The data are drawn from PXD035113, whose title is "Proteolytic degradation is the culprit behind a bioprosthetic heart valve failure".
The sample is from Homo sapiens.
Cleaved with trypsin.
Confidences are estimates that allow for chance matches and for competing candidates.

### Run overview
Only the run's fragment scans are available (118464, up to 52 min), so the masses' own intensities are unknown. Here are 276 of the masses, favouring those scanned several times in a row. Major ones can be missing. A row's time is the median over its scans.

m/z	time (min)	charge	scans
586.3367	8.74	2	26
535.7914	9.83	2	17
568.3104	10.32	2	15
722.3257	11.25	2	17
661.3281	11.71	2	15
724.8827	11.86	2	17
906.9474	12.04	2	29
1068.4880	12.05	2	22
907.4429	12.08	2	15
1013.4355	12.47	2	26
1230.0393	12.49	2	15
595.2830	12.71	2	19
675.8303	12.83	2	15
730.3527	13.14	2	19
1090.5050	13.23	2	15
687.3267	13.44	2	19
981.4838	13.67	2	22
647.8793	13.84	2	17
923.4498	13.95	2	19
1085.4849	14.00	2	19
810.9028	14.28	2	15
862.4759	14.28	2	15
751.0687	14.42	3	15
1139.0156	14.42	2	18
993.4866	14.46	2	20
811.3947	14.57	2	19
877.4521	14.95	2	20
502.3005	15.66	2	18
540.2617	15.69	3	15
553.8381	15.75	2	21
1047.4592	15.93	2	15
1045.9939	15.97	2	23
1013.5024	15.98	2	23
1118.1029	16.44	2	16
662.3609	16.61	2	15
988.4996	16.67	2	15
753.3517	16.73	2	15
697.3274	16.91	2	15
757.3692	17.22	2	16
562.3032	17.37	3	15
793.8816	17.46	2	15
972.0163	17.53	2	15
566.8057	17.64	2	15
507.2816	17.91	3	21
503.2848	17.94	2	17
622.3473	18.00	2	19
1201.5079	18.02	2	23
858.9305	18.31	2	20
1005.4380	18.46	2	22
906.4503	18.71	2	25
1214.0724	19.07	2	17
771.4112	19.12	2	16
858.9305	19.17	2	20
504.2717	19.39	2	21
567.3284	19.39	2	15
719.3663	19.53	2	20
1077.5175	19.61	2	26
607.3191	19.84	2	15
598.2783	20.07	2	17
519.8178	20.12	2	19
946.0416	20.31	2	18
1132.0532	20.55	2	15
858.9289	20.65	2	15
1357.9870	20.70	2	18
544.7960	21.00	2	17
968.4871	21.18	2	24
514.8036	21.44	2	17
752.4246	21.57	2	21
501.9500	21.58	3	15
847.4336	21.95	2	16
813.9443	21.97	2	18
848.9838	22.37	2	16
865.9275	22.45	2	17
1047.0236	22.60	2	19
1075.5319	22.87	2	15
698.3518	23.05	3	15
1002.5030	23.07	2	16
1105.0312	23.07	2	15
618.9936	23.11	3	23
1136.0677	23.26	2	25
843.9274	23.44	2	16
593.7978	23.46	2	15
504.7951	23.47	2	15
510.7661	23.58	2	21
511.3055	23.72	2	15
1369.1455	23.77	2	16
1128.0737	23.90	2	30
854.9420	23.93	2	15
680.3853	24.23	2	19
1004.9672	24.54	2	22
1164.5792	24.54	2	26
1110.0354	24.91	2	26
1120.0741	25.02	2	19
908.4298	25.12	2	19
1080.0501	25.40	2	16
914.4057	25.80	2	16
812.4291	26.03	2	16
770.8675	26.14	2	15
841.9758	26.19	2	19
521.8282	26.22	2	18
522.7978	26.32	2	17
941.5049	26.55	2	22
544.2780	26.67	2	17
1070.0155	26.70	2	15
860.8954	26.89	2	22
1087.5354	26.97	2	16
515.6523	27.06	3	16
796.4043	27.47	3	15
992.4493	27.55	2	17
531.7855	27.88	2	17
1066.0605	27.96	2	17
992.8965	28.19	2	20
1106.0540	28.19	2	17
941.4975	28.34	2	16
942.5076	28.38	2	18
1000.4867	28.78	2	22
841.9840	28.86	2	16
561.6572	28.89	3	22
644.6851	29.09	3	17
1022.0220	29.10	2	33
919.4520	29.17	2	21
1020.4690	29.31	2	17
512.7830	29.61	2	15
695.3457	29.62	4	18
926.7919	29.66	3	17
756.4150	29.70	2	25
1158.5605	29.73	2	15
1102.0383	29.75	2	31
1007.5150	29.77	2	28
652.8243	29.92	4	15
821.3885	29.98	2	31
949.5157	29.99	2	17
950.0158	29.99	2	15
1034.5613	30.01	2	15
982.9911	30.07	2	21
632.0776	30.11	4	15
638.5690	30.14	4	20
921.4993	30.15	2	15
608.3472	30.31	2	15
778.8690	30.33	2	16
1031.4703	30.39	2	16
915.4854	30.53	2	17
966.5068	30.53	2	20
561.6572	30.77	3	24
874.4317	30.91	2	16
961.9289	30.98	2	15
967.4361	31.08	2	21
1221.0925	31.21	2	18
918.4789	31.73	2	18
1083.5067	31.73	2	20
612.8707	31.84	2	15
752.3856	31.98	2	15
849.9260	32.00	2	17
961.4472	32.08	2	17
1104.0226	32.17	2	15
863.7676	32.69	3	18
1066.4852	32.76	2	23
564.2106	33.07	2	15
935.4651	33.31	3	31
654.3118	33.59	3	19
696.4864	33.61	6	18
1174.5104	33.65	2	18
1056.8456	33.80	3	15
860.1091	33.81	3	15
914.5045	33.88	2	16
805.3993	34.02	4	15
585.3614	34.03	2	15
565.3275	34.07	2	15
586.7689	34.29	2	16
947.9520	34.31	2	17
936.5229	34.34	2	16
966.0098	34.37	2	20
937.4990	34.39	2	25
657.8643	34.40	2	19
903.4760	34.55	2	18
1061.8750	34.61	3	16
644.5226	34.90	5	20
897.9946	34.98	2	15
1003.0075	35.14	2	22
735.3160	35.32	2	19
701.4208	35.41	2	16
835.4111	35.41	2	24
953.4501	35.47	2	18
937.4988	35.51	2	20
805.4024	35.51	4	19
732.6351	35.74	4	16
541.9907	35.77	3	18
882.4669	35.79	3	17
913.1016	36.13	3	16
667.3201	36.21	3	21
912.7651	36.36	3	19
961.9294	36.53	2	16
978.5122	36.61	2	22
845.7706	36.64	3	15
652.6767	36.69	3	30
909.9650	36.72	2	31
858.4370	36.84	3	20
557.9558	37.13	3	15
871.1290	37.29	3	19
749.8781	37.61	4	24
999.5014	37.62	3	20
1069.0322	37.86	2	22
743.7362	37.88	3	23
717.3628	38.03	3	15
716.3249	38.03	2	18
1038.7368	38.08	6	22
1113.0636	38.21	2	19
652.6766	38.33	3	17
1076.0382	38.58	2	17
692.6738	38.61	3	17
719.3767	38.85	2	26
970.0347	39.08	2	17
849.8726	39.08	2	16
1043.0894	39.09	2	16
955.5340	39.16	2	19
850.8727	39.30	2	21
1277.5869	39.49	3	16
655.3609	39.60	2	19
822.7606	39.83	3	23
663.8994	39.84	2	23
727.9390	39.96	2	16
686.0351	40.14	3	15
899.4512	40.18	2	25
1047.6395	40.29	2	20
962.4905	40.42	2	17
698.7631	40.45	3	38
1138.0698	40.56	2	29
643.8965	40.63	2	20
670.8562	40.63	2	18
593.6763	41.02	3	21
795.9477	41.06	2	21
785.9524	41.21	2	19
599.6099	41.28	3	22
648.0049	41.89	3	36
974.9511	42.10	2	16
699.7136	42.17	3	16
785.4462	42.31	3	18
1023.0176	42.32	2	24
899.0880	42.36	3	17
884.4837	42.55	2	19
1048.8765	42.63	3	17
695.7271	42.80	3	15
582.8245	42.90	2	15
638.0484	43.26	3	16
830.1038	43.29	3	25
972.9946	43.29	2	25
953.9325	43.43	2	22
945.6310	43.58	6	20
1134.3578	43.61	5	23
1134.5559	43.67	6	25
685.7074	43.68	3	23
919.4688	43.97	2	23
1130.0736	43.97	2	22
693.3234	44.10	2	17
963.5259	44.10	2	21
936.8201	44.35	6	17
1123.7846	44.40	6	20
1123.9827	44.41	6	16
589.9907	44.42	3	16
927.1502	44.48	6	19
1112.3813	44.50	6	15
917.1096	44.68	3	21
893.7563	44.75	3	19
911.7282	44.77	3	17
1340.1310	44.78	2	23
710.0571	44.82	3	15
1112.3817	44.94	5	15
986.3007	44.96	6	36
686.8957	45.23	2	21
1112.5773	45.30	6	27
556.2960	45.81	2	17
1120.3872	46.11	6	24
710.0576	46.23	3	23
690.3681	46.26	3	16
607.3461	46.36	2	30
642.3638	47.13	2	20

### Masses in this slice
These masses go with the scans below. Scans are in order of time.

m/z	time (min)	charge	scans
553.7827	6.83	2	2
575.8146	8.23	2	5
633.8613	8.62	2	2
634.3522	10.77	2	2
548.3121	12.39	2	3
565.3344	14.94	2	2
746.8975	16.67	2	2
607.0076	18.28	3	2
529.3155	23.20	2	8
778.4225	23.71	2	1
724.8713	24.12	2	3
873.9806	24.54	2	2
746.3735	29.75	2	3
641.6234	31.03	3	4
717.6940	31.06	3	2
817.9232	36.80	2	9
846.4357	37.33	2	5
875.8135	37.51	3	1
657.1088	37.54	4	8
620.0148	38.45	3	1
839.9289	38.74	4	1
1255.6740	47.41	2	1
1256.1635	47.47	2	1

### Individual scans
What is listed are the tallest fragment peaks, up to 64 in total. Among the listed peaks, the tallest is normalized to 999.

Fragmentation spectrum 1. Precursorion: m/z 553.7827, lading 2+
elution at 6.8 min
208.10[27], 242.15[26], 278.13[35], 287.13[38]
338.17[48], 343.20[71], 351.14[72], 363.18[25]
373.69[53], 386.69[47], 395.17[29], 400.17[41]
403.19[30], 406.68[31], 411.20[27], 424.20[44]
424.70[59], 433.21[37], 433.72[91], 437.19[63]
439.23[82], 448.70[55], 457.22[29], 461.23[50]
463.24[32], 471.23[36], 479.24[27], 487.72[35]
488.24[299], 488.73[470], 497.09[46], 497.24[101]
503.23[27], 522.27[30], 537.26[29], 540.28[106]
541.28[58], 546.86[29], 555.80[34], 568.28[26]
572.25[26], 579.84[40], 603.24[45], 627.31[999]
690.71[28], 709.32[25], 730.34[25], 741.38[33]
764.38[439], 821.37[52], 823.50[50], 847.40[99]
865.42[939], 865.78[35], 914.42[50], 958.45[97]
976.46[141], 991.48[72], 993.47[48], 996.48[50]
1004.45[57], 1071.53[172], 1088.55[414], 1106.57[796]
Candidate peptides:
  IQTHSTTYR - firm, 99%
Assignments:
242.15 → b2
343.20 → b3
373.69 → y6-H2O 2+
424.20 → y7-H2O 2+
424.70 → y7-NH3 2+
433.21 → y7 2+
439.23 → y3
488.24 → y8-H2O 2+
488.73 → y8-NH3 2+
497.24 → y8 2+
522.27 → y4-H2O
540.28 → y4
627.31 → y5
764.38 → y6
847.40 → y7-H2O
865.42 → y7
914.42 → b8-H2O
976.46 → y8-NH3
993.47 → y8

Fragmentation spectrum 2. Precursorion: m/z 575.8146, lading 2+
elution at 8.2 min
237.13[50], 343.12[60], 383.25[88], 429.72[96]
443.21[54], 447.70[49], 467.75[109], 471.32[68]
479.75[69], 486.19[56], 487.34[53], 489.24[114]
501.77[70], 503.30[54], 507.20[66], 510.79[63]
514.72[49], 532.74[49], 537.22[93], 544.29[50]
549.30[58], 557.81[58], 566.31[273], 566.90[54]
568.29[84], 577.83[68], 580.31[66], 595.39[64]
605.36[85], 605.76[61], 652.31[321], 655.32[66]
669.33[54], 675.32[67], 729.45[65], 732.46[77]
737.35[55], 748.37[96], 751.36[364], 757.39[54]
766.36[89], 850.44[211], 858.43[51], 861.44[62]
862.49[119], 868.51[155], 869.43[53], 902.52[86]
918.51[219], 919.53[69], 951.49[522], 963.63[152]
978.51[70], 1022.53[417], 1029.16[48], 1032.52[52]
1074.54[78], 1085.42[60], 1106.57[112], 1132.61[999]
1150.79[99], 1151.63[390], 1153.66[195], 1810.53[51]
Candidate peptides:
  KATVVYQGER - firm, 99%
Assignments:
479.75 → b9-H2O 2+
489.24 → y4
652.31 → y5
751.36 → y6
850.44 → y7
951.49 → y8
1022.53 → y9

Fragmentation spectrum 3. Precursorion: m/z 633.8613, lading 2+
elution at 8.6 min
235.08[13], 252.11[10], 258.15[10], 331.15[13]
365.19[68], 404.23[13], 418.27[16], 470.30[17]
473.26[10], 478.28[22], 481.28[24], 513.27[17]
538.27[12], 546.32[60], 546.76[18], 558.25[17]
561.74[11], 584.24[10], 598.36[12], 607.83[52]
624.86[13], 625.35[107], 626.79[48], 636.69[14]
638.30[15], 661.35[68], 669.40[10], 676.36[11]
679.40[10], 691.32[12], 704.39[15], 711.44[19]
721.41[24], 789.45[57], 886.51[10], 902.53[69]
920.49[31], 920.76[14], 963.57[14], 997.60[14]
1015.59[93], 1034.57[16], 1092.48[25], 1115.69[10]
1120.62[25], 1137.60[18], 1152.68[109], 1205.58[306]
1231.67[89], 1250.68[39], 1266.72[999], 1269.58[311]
Candidate peptides:
  NHIIKDQLASK - firm, 99%
Assignments:
235.08 → b2-NH3
252.11 → b2
365.19 → b3
418.27 → y4
470.30 → internal-IIKD
473.26 → b8-NH3 2+
478.28 → b4
546.32 → y5
624.86 → precursor-H2O 2+
625.35 → precursor-NH3 2+
661.35 → y6
721.41 → b6
789.45 → y7
902.53 → y8
997.60 → y9-H2O
1120.62 → b10
1152.68 → y10
1266.72 → precursor

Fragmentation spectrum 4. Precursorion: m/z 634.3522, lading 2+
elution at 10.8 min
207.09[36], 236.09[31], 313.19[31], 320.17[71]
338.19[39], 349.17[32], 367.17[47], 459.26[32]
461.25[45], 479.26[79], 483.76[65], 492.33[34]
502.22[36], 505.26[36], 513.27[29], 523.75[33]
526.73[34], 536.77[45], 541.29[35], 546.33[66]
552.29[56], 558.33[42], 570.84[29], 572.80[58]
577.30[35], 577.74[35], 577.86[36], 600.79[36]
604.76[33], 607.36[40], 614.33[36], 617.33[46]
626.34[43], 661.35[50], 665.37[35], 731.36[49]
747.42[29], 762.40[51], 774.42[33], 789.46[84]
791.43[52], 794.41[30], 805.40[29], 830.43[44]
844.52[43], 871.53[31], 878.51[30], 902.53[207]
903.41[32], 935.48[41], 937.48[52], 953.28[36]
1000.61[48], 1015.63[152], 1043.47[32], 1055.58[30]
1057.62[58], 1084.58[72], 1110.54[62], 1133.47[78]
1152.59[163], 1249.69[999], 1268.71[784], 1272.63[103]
Compared with scan 3, the neutral mass is about 0.98 Da heavier. Recurring here: scan 3's y5, y6, y7 and y8. Shifted by that mass: that scan's b4 to 479.26.
Candidate peptides:
  N(+0.98)HIIKDQLASK - firm, 98%
Assignments:
338.19 → a3
461.25 → b4-H2O
479.26 → b4
546.33 → y5
552.29 → b10-H2O 2+
607.36 → b5
661.35 → y6
789.46 → y7
902.53 → y8
1015.63 → y9

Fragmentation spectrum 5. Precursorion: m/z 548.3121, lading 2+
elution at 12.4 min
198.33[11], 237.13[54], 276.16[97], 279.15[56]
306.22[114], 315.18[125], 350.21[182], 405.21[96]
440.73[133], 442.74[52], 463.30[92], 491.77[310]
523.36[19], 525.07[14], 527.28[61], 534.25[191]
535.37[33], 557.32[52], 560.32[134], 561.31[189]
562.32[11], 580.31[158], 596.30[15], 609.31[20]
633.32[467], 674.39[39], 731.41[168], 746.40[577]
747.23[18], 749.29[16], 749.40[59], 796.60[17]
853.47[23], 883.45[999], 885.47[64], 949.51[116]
Candidate peptides:
  IVHLVEETR - firm, 99%
Assignments:
237.13 → internal-VH
276.16 → y2
405.21 → y3
463.30 → b4
491.77 → y8 2+
534.25 → y4
633.32 → y5
746.40 → y6
883.45 → y7

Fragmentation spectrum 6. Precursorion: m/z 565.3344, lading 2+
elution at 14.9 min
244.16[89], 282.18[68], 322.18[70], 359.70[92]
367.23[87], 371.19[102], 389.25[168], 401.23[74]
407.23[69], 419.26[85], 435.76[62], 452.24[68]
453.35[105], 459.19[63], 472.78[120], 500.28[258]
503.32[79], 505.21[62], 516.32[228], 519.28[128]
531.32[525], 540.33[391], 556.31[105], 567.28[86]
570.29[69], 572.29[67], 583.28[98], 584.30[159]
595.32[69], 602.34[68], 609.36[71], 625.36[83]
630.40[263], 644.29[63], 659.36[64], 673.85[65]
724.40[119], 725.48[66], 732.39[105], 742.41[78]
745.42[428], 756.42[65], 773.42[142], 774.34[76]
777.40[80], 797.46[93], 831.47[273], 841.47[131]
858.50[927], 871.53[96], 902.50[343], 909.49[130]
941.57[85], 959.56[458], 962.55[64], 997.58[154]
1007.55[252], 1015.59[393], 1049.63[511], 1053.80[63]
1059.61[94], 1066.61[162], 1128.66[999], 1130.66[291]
Candidate peptides:
  (+57.02)-LTLDIQNKK - good, 85%
Assignments:
244.16 → a2
367.23 → b3-H2O
389.25 → y3
500.28 → b4
630.40 → y5
724.40 → b6-NH3
745.42 → y6
841.47 → y7-NH3
858.50 → y7
959.56 → y8

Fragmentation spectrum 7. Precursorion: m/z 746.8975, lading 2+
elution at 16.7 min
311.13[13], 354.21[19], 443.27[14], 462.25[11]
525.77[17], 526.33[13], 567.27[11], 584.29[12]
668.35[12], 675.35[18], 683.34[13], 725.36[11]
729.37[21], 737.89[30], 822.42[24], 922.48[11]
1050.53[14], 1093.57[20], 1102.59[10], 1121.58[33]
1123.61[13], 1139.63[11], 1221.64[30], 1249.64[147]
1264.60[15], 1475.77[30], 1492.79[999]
Candidate peptides:
  GLRQGYFVEAQPK - good, 90%
Assignments:
354.21 → y3-H2O
443.27 → y4
525.77 → b9 2+
675.35 → b6
737.89 → precursor-H2O 2+
822.42 → b7
1050.53 → b9
1093.57 → a10
1121.58 → b10
1221.64 → a11
1249.64 → b11
1492.79 → precursor

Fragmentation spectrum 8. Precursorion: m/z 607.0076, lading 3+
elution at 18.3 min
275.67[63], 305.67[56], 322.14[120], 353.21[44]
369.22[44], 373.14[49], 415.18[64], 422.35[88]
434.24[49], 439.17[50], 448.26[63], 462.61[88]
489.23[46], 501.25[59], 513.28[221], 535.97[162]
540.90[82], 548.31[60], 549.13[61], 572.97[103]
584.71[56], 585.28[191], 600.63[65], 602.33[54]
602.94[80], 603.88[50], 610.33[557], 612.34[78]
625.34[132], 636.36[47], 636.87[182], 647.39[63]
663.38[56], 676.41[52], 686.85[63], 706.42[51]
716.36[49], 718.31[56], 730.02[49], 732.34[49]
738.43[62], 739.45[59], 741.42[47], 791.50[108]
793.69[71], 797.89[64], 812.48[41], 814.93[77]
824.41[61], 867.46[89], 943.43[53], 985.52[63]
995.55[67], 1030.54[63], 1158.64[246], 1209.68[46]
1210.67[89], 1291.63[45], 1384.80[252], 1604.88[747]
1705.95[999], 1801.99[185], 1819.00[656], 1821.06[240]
Candidate peptides:
  ITGYIIKYEKPGSPPR - firm, 99%
Assignments:
305.67 → y6 2+
322.14 → internal-TGY
369.22 → y3
434.24 → y8 2+
513.28 → y5
548.31 → b5
610.33 → y6
636.36 → y11 2+
738.43 → y7
867.46 → y8
1030.54 → y9
1158.64 → y10
1209.68 → b10
1384.80 → y12
1604.88 → y14
1705.95 → y15
1819.00 → precursor

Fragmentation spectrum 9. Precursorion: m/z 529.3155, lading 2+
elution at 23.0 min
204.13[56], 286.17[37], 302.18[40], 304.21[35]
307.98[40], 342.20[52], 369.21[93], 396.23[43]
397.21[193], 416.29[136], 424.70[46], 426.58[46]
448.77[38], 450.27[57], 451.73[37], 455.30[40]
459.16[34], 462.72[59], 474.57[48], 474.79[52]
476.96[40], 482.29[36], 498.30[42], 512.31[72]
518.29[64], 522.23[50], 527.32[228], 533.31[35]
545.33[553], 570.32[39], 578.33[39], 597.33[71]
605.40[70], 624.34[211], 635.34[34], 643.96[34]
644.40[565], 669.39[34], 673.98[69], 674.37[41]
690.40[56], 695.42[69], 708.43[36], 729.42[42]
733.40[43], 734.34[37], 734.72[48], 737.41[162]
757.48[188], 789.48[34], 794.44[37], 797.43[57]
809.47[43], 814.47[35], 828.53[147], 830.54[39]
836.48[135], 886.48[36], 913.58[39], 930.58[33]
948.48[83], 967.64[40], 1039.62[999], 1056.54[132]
Candidate peptides: no confident match

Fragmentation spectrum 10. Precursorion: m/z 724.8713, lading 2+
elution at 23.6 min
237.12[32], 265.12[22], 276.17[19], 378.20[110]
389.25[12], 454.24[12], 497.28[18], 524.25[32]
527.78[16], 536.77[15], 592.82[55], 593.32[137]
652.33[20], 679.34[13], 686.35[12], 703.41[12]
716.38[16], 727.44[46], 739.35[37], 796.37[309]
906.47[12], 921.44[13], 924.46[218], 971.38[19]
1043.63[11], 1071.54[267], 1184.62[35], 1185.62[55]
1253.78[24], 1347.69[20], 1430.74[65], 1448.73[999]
Candidate peptides:
  TYLFKGSQYWR - firm, 99%
Assignments:
237.12 → a2
265.12 → b2
276.17 → internal-FK
378.20 → b3
389.25 → internal-LFK
454.24 → b8-H2O 2+
592.82 → y9 2+
739.35 → y5
796.37 → y6
924.46 → y7
1071.54 → y8
1184.62 → y9
1347.69 → y10
1448.73 → precursor

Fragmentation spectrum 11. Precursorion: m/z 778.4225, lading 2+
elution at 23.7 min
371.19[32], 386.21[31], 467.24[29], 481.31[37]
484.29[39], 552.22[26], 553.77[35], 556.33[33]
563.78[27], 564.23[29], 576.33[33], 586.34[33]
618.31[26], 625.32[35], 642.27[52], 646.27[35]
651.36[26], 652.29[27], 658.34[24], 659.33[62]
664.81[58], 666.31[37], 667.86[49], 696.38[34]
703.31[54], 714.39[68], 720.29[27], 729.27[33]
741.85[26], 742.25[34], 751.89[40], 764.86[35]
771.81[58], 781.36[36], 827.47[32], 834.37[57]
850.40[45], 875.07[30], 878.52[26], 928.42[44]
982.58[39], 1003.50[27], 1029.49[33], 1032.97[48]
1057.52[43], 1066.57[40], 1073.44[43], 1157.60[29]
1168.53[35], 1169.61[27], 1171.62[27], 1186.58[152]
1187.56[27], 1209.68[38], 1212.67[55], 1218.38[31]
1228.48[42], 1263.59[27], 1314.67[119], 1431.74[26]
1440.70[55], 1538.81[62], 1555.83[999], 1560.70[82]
Candidate peptides:
  KLKEGMLSIMSYR - good, 90%
Assignments:
481.31 → b4-H2O
982.58 → b9-H2O
1057.52 → y9
1168.53 → y10-H2O
1186.58 → y10
1314.67 → y11
1555.83 → precursor

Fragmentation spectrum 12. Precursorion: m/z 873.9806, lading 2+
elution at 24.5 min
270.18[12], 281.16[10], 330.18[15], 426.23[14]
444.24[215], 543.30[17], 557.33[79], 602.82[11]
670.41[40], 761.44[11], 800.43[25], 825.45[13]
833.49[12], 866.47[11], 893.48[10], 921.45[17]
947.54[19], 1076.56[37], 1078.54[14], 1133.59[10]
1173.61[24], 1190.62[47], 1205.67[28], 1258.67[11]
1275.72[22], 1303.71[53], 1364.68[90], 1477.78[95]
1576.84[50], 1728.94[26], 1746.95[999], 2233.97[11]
Candidate peptides:
  VAVLC(+57.02)KENYLLPEAK - firm, 99%
Assignments:
270.18 → b3
426.23 → y4-H2O
444.24 → y4
543.30 → b5
557.33 → y5
670.41 → y6
800.43 → b7
833.49 → y7
1076.56 → y9
1173.61 → b10-NH3
1190.62 → b10
1275.72 → a11
1303.71 → b11
1364.68 → y11
1477.78 → y12
1576.84 → y13
1746.95 → precursor

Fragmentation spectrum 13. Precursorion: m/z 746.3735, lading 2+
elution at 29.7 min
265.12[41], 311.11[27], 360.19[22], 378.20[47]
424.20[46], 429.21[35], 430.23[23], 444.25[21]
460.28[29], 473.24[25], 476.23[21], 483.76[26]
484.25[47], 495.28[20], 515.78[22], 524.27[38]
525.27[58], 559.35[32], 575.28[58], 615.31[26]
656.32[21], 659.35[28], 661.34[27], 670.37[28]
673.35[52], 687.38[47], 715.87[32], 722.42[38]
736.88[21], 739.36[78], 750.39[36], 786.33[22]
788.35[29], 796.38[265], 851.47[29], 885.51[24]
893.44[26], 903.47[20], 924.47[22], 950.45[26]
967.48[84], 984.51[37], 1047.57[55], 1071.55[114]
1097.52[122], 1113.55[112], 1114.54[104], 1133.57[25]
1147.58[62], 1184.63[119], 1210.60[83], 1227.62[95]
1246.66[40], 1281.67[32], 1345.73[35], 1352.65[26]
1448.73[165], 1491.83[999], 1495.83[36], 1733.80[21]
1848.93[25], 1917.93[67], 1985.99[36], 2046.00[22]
Compared with scan 10, the neutral mass is about 43.00 Da heavier. Shared peaks include scan 10's b2, b3, y5 and y6. Shifted by that mass: that scan's y7 to 967.48, y8 to 1114.54, y9 to 1227.62.
Candidate peptides:
  TYLFK(+43.01)GSQYWR - good, 90%
Assignments:
265.12 → b2
360.19 → b3-H2O
378.20 → b3
476.23 → b8-NH3 2+
525.27 → b4
739.36 → y5
796.38 → y6
950.45 → y7-NH3
967.48 → y7
1097.52 → y8-NH3
1113.55 → b9-H2O
1114.54 → y8
1210.60 → y9-NH3
1227.62 → y9

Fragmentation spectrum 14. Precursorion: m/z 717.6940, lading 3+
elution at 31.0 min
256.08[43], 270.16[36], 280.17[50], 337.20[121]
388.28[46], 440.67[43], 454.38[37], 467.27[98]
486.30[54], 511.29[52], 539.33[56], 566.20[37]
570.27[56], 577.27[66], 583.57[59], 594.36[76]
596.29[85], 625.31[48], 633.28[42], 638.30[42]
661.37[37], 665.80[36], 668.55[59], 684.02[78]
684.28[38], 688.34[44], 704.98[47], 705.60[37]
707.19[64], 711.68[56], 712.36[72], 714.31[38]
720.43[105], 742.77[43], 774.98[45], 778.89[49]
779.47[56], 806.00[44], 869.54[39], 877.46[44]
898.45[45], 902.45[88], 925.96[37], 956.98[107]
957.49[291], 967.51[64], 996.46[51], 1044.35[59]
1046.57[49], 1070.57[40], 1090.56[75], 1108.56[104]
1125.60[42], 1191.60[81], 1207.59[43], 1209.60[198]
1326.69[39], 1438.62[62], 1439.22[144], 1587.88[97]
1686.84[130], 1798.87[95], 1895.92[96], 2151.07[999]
Candidate peptides:
  THNLEPYFESFINN(+0.98)LRR - speculative, 35%
  THNLEPYFESFIN(+0.98)NLRR - speculative, 20%
The site of the modification is ambiguous.
Assignments for the leading candidate:
280.17 → y4 2+
337.20 → y5 2+
467.27 → y7 2+
577.27 → b5-H2O
711.68 → precursor-H2O 3+
778.89 → y12 2+
956.98 → y15 2+
1895.92 → y15-NH3
2151.07 → precursor

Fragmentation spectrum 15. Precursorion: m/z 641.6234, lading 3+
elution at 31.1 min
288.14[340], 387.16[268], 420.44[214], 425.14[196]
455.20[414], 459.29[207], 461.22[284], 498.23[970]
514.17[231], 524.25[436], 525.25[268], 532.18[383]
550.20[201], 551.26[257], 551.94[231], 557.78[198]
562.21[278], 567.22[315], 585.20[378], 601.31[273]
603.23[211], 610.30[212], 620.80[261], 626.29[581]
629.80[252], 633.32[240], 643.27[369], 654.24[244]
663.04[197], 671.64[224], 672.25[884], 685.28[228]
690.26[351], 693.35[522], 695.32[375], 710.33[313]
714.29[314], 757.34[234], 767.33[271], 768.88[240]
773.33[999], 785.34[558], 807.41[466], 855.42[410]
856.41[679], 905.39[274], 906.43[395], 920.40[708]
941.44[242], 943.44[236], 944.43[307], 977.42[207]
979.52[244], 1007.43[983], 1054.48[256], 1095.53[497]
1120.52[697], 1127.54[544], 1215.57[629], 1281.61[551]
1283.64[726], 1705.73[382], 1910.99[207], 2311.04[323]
Candidate peptides:
  SEAEDASLLSFM(+15.99)QGYMK - firm, 99%
Assignments:
498.23 → y4
514.17 → b5-H2O
532.18 → b5
603.23 → b6
626.29 → y5
672.25 → b7-H2O
690.26 → b7
773.33 → y6
785.34 → b8-H2O
920.40 → y7
943.44 → y8-CH4SO
1007.43 → y8
1120.52 → y9
1215.57 → y10-H2O

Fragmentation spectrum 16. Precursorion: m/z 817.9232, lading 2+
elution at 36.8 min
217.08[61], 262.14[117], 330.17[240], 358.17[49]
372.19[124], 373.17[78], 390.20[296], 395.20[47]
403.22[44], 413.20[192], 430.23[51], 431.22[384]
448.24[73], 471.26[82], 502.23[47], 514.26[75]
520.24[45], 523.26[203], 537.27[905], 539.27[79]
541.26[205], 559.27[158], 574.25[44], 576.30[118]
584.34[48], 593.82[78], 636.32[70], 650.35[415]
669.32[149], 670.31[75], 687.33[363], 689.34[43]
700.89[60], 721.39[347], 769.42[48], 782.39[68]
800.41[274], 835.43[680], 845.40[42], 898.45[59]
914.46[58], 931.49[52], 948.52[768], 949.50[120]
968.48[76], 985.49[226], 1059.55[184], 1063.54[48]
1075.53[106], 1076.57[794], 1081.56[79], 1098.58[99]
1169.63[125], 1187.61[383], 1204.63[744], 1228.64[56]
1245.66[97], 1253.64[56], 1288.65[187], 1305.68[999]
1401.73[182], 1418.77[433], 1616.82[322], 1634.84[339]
Candidate peptides:
  SELTQQLNALFQDK - firm, 99%
Assignments:
217.08 → b2
262.14 → y2
330.17 → b3
358.17 → internal-TQQ
372.19 → y3-H2O
373.17 → y3-NH3
390.20 → y3
403.22 → a4
413.20 → b4-H2O
431.22 → b4
471.26 → internal-LTQQ
520.24 → y4-NH3
537.27 → y4
541.26 → b5-H2O
559.27 → b5
593.82 → y10-H2O 2+
650.35 → y5
669.32 → b6-H2O
687.33 → b6
721.39 → y6
800.41 → b7
835.43 → y7
914.46 → b8
931.49 → y8-NH3
948.52 → y8
968.48 → b9-NH3
985.49 → b9
1059.55 → y9-NH3
1076.57 → y9
1081.56 → b10-NH3
1098.58 → b10
1187.61 → y10-NH3
1204.63 → y10
1245.66 → b11
1288.65 → y11-NH3
1305.68 → y11
1401.73 → y12-NH3
1418.77 → y12
1634.84 → precursor

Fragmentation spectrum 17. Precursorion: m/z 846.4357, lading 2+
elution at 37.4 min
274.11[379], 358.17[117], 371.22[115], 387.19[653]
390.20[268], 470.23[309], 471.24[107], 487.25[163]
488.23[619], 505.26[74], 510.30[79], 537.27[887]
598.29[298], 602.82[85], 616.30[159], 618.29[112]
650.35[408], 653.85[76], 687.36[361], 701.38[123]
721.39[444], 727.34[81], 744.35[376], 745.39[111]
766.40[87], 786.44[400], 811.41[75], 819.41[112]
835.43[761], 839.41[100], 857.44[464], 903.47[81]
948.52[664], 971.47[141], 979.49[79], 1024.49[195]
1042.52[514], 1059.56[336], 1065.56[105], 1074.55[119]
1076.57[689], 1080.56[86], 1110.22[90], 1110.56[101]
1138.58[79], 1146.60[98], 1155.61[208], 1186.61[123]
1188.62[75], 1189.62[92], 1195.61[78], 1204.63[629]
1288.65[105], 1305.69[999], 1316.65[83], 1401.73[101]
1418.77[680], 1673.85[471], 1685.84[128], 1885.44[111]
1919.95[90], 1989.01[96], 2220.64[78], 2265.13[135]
Candidate peptides:
  (+57.02)-SELTQQLNALFQDK - tentative, 45%
  SE(+57.02)LTQQLNALFQDK - speculative, 25%
The site of the modification is ambiguous.
Assignments for the leading candidate:
274.11 → b2
358.17 → internal-TQQ
387.19 → b3
390.20 → y3
470.23 → b4-H2O
488.23 → b4
537.27 → y4
598.29 → b5-H2O
602.82 → y10 2+
616.30 → b5
650.35 → y5
701.38 → y12-NH3 2+
721.39 → y6
727.34 → b6-NH3
744.35 → b6
835.43 → y7
857.44 → b7
948.52 → y8
971.47 → b8
1024.49 → b9-H2O
1042.52 → b9
1059.56 → y9-NH3
1076.57 → y9
1138.58 → b10-NH3
1155.61 → b10
1186.61 → y10-H2O
1204.63 → y10
1288.65 → y11-NH3
1305.69 → y11
1401.73 → y12-NH3
1418.77 → y12

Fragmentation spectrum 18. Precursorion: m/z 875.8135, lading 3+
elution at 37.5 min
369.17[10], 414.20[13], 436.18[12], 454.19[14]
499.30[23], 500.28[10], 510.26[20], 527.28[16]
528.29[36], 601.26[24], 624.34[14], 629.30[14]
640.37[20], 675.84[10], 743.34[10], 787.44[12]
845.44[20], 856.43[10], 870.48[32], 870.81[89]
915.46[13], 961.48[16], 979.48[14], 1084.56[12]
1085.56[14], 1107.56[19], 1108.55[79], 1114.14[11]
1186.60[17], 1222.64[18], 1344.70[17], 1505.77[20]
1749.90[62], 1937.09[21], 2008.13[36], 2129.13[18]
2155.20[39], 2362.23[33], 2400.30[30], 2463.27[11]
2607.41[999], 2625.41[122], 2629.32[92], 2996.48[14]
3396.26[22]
Candidate peptides:
  QPSSAFAAFVKRAPSTWLTAYVVK - tentative, 60%
Assignments:
454.19 → b5-NH3
601.26 → b6-NH3
624.34 → y11-NH3 2+
743.34 → b8-NH3
1344.70 → b13-NH3
1937.09 → y17
2008.13 → y18
2155.20 → y19
2362.23 → b22-H2O
2400.30 → y22
2625.41 → precursor

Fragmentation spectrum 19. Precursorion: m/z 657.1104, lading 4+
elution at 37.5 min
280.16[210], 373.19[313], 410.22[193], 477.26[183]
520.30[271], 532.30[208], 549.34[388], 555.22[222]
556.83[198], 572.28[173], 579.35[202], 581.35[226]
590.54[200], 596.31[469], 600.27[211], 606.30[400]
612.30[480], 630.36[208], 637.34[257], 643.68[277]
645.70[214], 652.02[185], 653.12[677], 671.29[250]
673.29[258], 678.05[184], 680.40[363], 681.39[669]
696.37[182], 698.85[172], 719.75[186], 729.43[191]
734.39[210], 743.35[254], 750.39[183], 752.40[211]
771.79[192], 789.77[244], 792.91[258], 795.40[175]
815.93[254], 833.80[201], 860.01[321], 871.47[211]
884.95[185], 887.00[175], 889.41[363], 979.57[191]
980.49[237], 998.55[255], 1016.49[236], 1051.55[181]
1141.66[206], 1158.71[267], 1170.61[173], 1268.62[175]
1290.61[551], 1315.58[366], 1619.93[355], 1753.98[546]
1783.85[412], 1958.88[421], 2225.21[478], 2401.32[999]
Candidate peptides:
  QPSSAFAAFVKRAPSTWLTAYVVK - tentative, 60%
Assignments:
532.30 → y9-NH3 2+
579.35 → y5
637.34 → b12-NH3 2+
680.40 → y6
860.01 → y15 2+
889.41 → b9-H2O
979.57 → y8
1619.93 → y14

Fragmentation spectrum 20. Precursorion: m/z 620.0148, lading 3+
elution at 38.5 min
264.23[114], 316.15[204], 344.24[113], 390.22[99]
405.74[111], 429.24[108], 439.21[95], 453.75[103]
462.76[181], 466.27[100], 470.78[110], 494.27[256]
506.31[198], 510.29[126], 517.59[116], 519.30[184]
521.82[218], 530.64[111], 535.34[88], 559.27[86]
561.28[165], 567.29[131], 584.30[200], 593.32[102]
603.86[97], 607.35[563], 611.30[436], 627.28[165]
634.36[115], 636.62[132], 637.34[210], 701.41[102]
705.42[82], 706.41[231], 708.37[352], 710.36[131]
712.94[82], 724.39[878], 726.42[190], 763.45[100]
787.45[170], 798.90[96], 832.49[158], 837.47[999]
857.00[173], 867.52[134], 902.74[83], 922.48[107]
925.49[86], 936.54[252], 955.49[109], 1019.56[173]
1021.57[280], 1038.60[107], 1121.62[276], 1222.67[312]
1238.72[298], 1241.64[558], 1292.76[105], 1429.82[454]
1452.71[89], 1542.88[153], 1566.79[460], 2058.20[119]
Candidate peptides:
  LLSHC(+57.02)LLVTLAAHLPAE - firm, 99%
Assignments:
316.15 → y3
429.24 → y4
510.29 → b9-H2O 2+
519.30 → b9 2+
611.30 → b5
637.34 → y6
706.41 → b13-H2O 2+
708.37 → y7
724.39 → b6
837.47 → b7
936.54 → b8
1019.56 → b9-H2O
1021.57 → y10
1292.76 → b12
1429.82 → b13
1542.88 → b14

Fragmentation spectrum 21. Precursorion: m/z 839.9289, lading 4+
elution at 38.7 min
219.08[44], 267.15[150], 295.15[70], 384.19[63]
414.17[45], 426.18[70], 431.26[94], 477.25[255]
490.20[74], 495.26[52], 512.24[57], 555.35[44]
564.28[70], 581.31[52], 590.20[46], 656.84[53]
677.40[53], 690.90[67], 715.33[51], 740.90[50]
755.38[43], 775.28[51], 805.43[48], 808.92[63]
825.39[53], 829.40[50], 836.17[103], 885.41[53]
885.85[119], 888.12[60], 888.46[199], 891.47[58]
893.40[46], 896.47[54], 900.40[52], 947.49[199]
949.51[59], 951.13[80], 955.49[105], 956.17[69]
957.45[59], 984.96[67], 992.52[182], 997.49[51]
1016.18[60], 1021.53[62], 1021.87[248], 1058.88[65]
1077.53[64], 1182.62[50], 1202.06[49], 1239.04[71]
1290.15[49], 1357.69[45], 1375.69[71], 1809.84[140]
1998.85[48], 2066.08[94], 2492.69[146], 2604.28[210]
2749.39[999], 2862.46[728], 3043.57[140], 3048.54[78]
Candidate peptides:
  FFSLLSGSLN(+0.98)SHGLELNADILGTDKINSGAHK - speculative, 25%
  FFSLLSGSLNSHGLELN(+0.98)ADILGTDKINSGAHK - speculative, 10%
The site of the modification is ambiguous.
Assignments for the leading candidate:
477.25 → b4-H2O
495.26 → b4
564.28 → y11 2+
888.12 → y26 3+
992.52 → y29 3+
1021.53 → y30 3+
2066.08 → y20
2749.39 → y27
2862.46 → y28

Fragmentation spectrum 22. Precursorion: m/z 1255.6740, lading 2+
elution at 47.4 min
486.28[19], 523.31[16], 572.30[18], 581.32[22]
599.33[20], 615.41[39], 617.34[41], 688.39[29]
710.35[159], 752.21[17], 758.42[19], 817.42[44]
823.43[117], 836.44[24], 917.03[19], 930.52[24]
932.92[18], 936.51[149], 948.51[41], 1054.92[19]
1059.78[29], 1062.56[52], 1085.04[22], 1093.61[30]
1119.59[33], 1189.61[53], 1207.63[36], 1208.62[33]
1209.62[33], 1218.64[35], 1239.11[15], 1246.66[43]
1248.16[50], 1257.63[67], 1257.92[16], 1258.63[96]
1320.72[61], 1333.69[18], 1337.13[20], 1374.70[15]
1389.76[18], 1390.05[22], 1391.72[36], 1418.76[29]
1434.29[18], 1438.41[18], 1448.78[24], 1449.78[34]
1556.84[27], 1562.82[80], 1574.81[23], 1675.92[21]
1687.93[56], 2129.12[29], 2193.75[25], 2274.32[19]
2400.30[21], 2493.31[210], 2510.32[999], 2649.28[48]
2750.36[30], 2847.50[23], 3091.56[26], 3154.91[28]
Candidate peptides:
  ASLLTMAFLNGALDGVILGDYLSR - good, 90%
Assignments:
599.33 → b6-H2O
617.34 → b6
710.35 → y6
817.42 → b8-H2O
823.43 → y7
930.52 → b9-H2O
936.51 → y8
948.51 → b9
1062.56 → b10
1119.59 → b11
1189.61 → y11-H2O
1207.63 → y11
1246.66 → precursor-H2O 2+
1320.72 → y12
1374.70 → y13-NH3
1418.76 → b14
1448.78 → y14
1449.78 → y14 isotope
1556.84 → b16-H2O
1562.82 → y15
1574.81 → b16
1675.92 → y16
1687.93 → b17

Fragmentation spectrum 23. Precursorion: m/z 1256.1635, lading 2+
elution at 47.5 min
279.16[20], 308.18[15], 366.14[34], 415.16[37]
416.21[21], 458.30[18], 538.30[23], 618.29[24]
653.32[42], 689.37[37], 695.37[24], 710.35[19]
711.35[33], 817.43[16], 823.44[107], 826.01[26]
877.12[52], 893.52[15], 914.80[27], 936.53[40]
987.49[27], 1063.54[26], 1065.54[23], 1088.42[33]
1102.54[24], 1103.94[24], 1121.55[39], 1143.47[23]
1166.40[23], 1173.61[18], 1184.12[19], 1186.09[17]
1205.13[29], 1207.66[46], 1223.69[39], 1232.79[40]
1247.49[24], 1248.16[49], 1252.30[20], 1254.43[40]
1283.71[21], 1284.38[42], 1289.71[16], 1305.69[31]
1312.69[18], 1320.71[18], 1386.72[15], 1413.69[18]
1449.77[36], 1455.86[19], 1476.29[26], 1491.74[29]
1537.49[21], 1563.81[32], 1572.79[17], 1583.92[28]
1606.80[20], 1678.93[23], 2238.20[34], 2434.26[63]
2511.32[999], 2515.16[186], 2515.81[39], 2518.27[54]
Against scan 22, the neutral mass is about 0.98 Da heavier. Shared peaks include that scan's y6, y7, y8 and y12. Shifted by that mass: that scan's b10 to 1063.54, y15 to 1563.81.
Candidate peptides:
  ASLLTMAFLN(+0.98)GALDGVILGDYLSR - fair, 65%
Assignments:
538.30 → y4
653.32 → y5
710.35 → y6
817.43 → b8-H2O
823.44 → y7
936.53 → y8
1063.54 → b10
1173.61 → b12-H2O
1320.71 → y12
1563.81 → y15
2511.32 → precursor

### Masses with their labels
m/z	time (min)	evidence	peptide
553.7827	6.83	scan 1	IQTHSTTYR
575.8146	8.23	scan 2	KATVVYQGER
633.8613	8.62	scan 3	NHIIKDQLASK
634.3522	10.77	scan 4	N(+0.98)HIIKDQLASK
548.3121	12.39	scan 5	IVHLVEETR
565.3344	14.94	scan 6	(+57.02)-LTLDIQNKK
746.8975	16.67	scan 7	GLRQGYFVEAQPK
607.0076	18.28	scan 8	ITGYIIKYEKPGSPPR
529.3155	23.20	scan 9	unlabelled
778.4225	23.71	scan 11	KLKEGMLSIMSYR
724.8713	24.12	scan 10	TYLFKGSQYWR
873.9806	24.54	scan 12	VAVLC(+57.02)KENYLLPEAK
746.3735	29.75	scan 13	TYLFK(+43.01)GSQYWR
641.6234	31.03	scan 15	SEAEDASLLSFM(+15.99)QGYMK
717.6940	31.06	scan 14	THNLEPYFESFINN(+0.98)LRR (only a guess)
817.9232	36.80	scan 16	SELTQQLNALFQDK
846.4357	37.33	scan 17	(+57.02)-SELTQQLNALFQDK (only a guess)
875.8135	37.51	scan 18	QPSSAFAAFVKRAPSTWLTAYVVK (uncertain)
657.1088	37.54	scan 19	QPSSAFAAFVKRAPSTWLTAYVVK (uncertain)
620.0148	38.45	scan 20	LLSHC(+57.02)LLVTLAAHLPAE
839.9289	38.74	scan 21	FFSLLSGSLN(+0.98)SHGLELNADILGTDKINSGAHK (only a guess)
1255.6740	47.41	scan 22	ASLLTMAFLNGALDGVILGDYLSR
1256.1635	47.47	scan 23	ASLLTMAFLN(+0.98)GALDGVILGDYLSR (uncertain)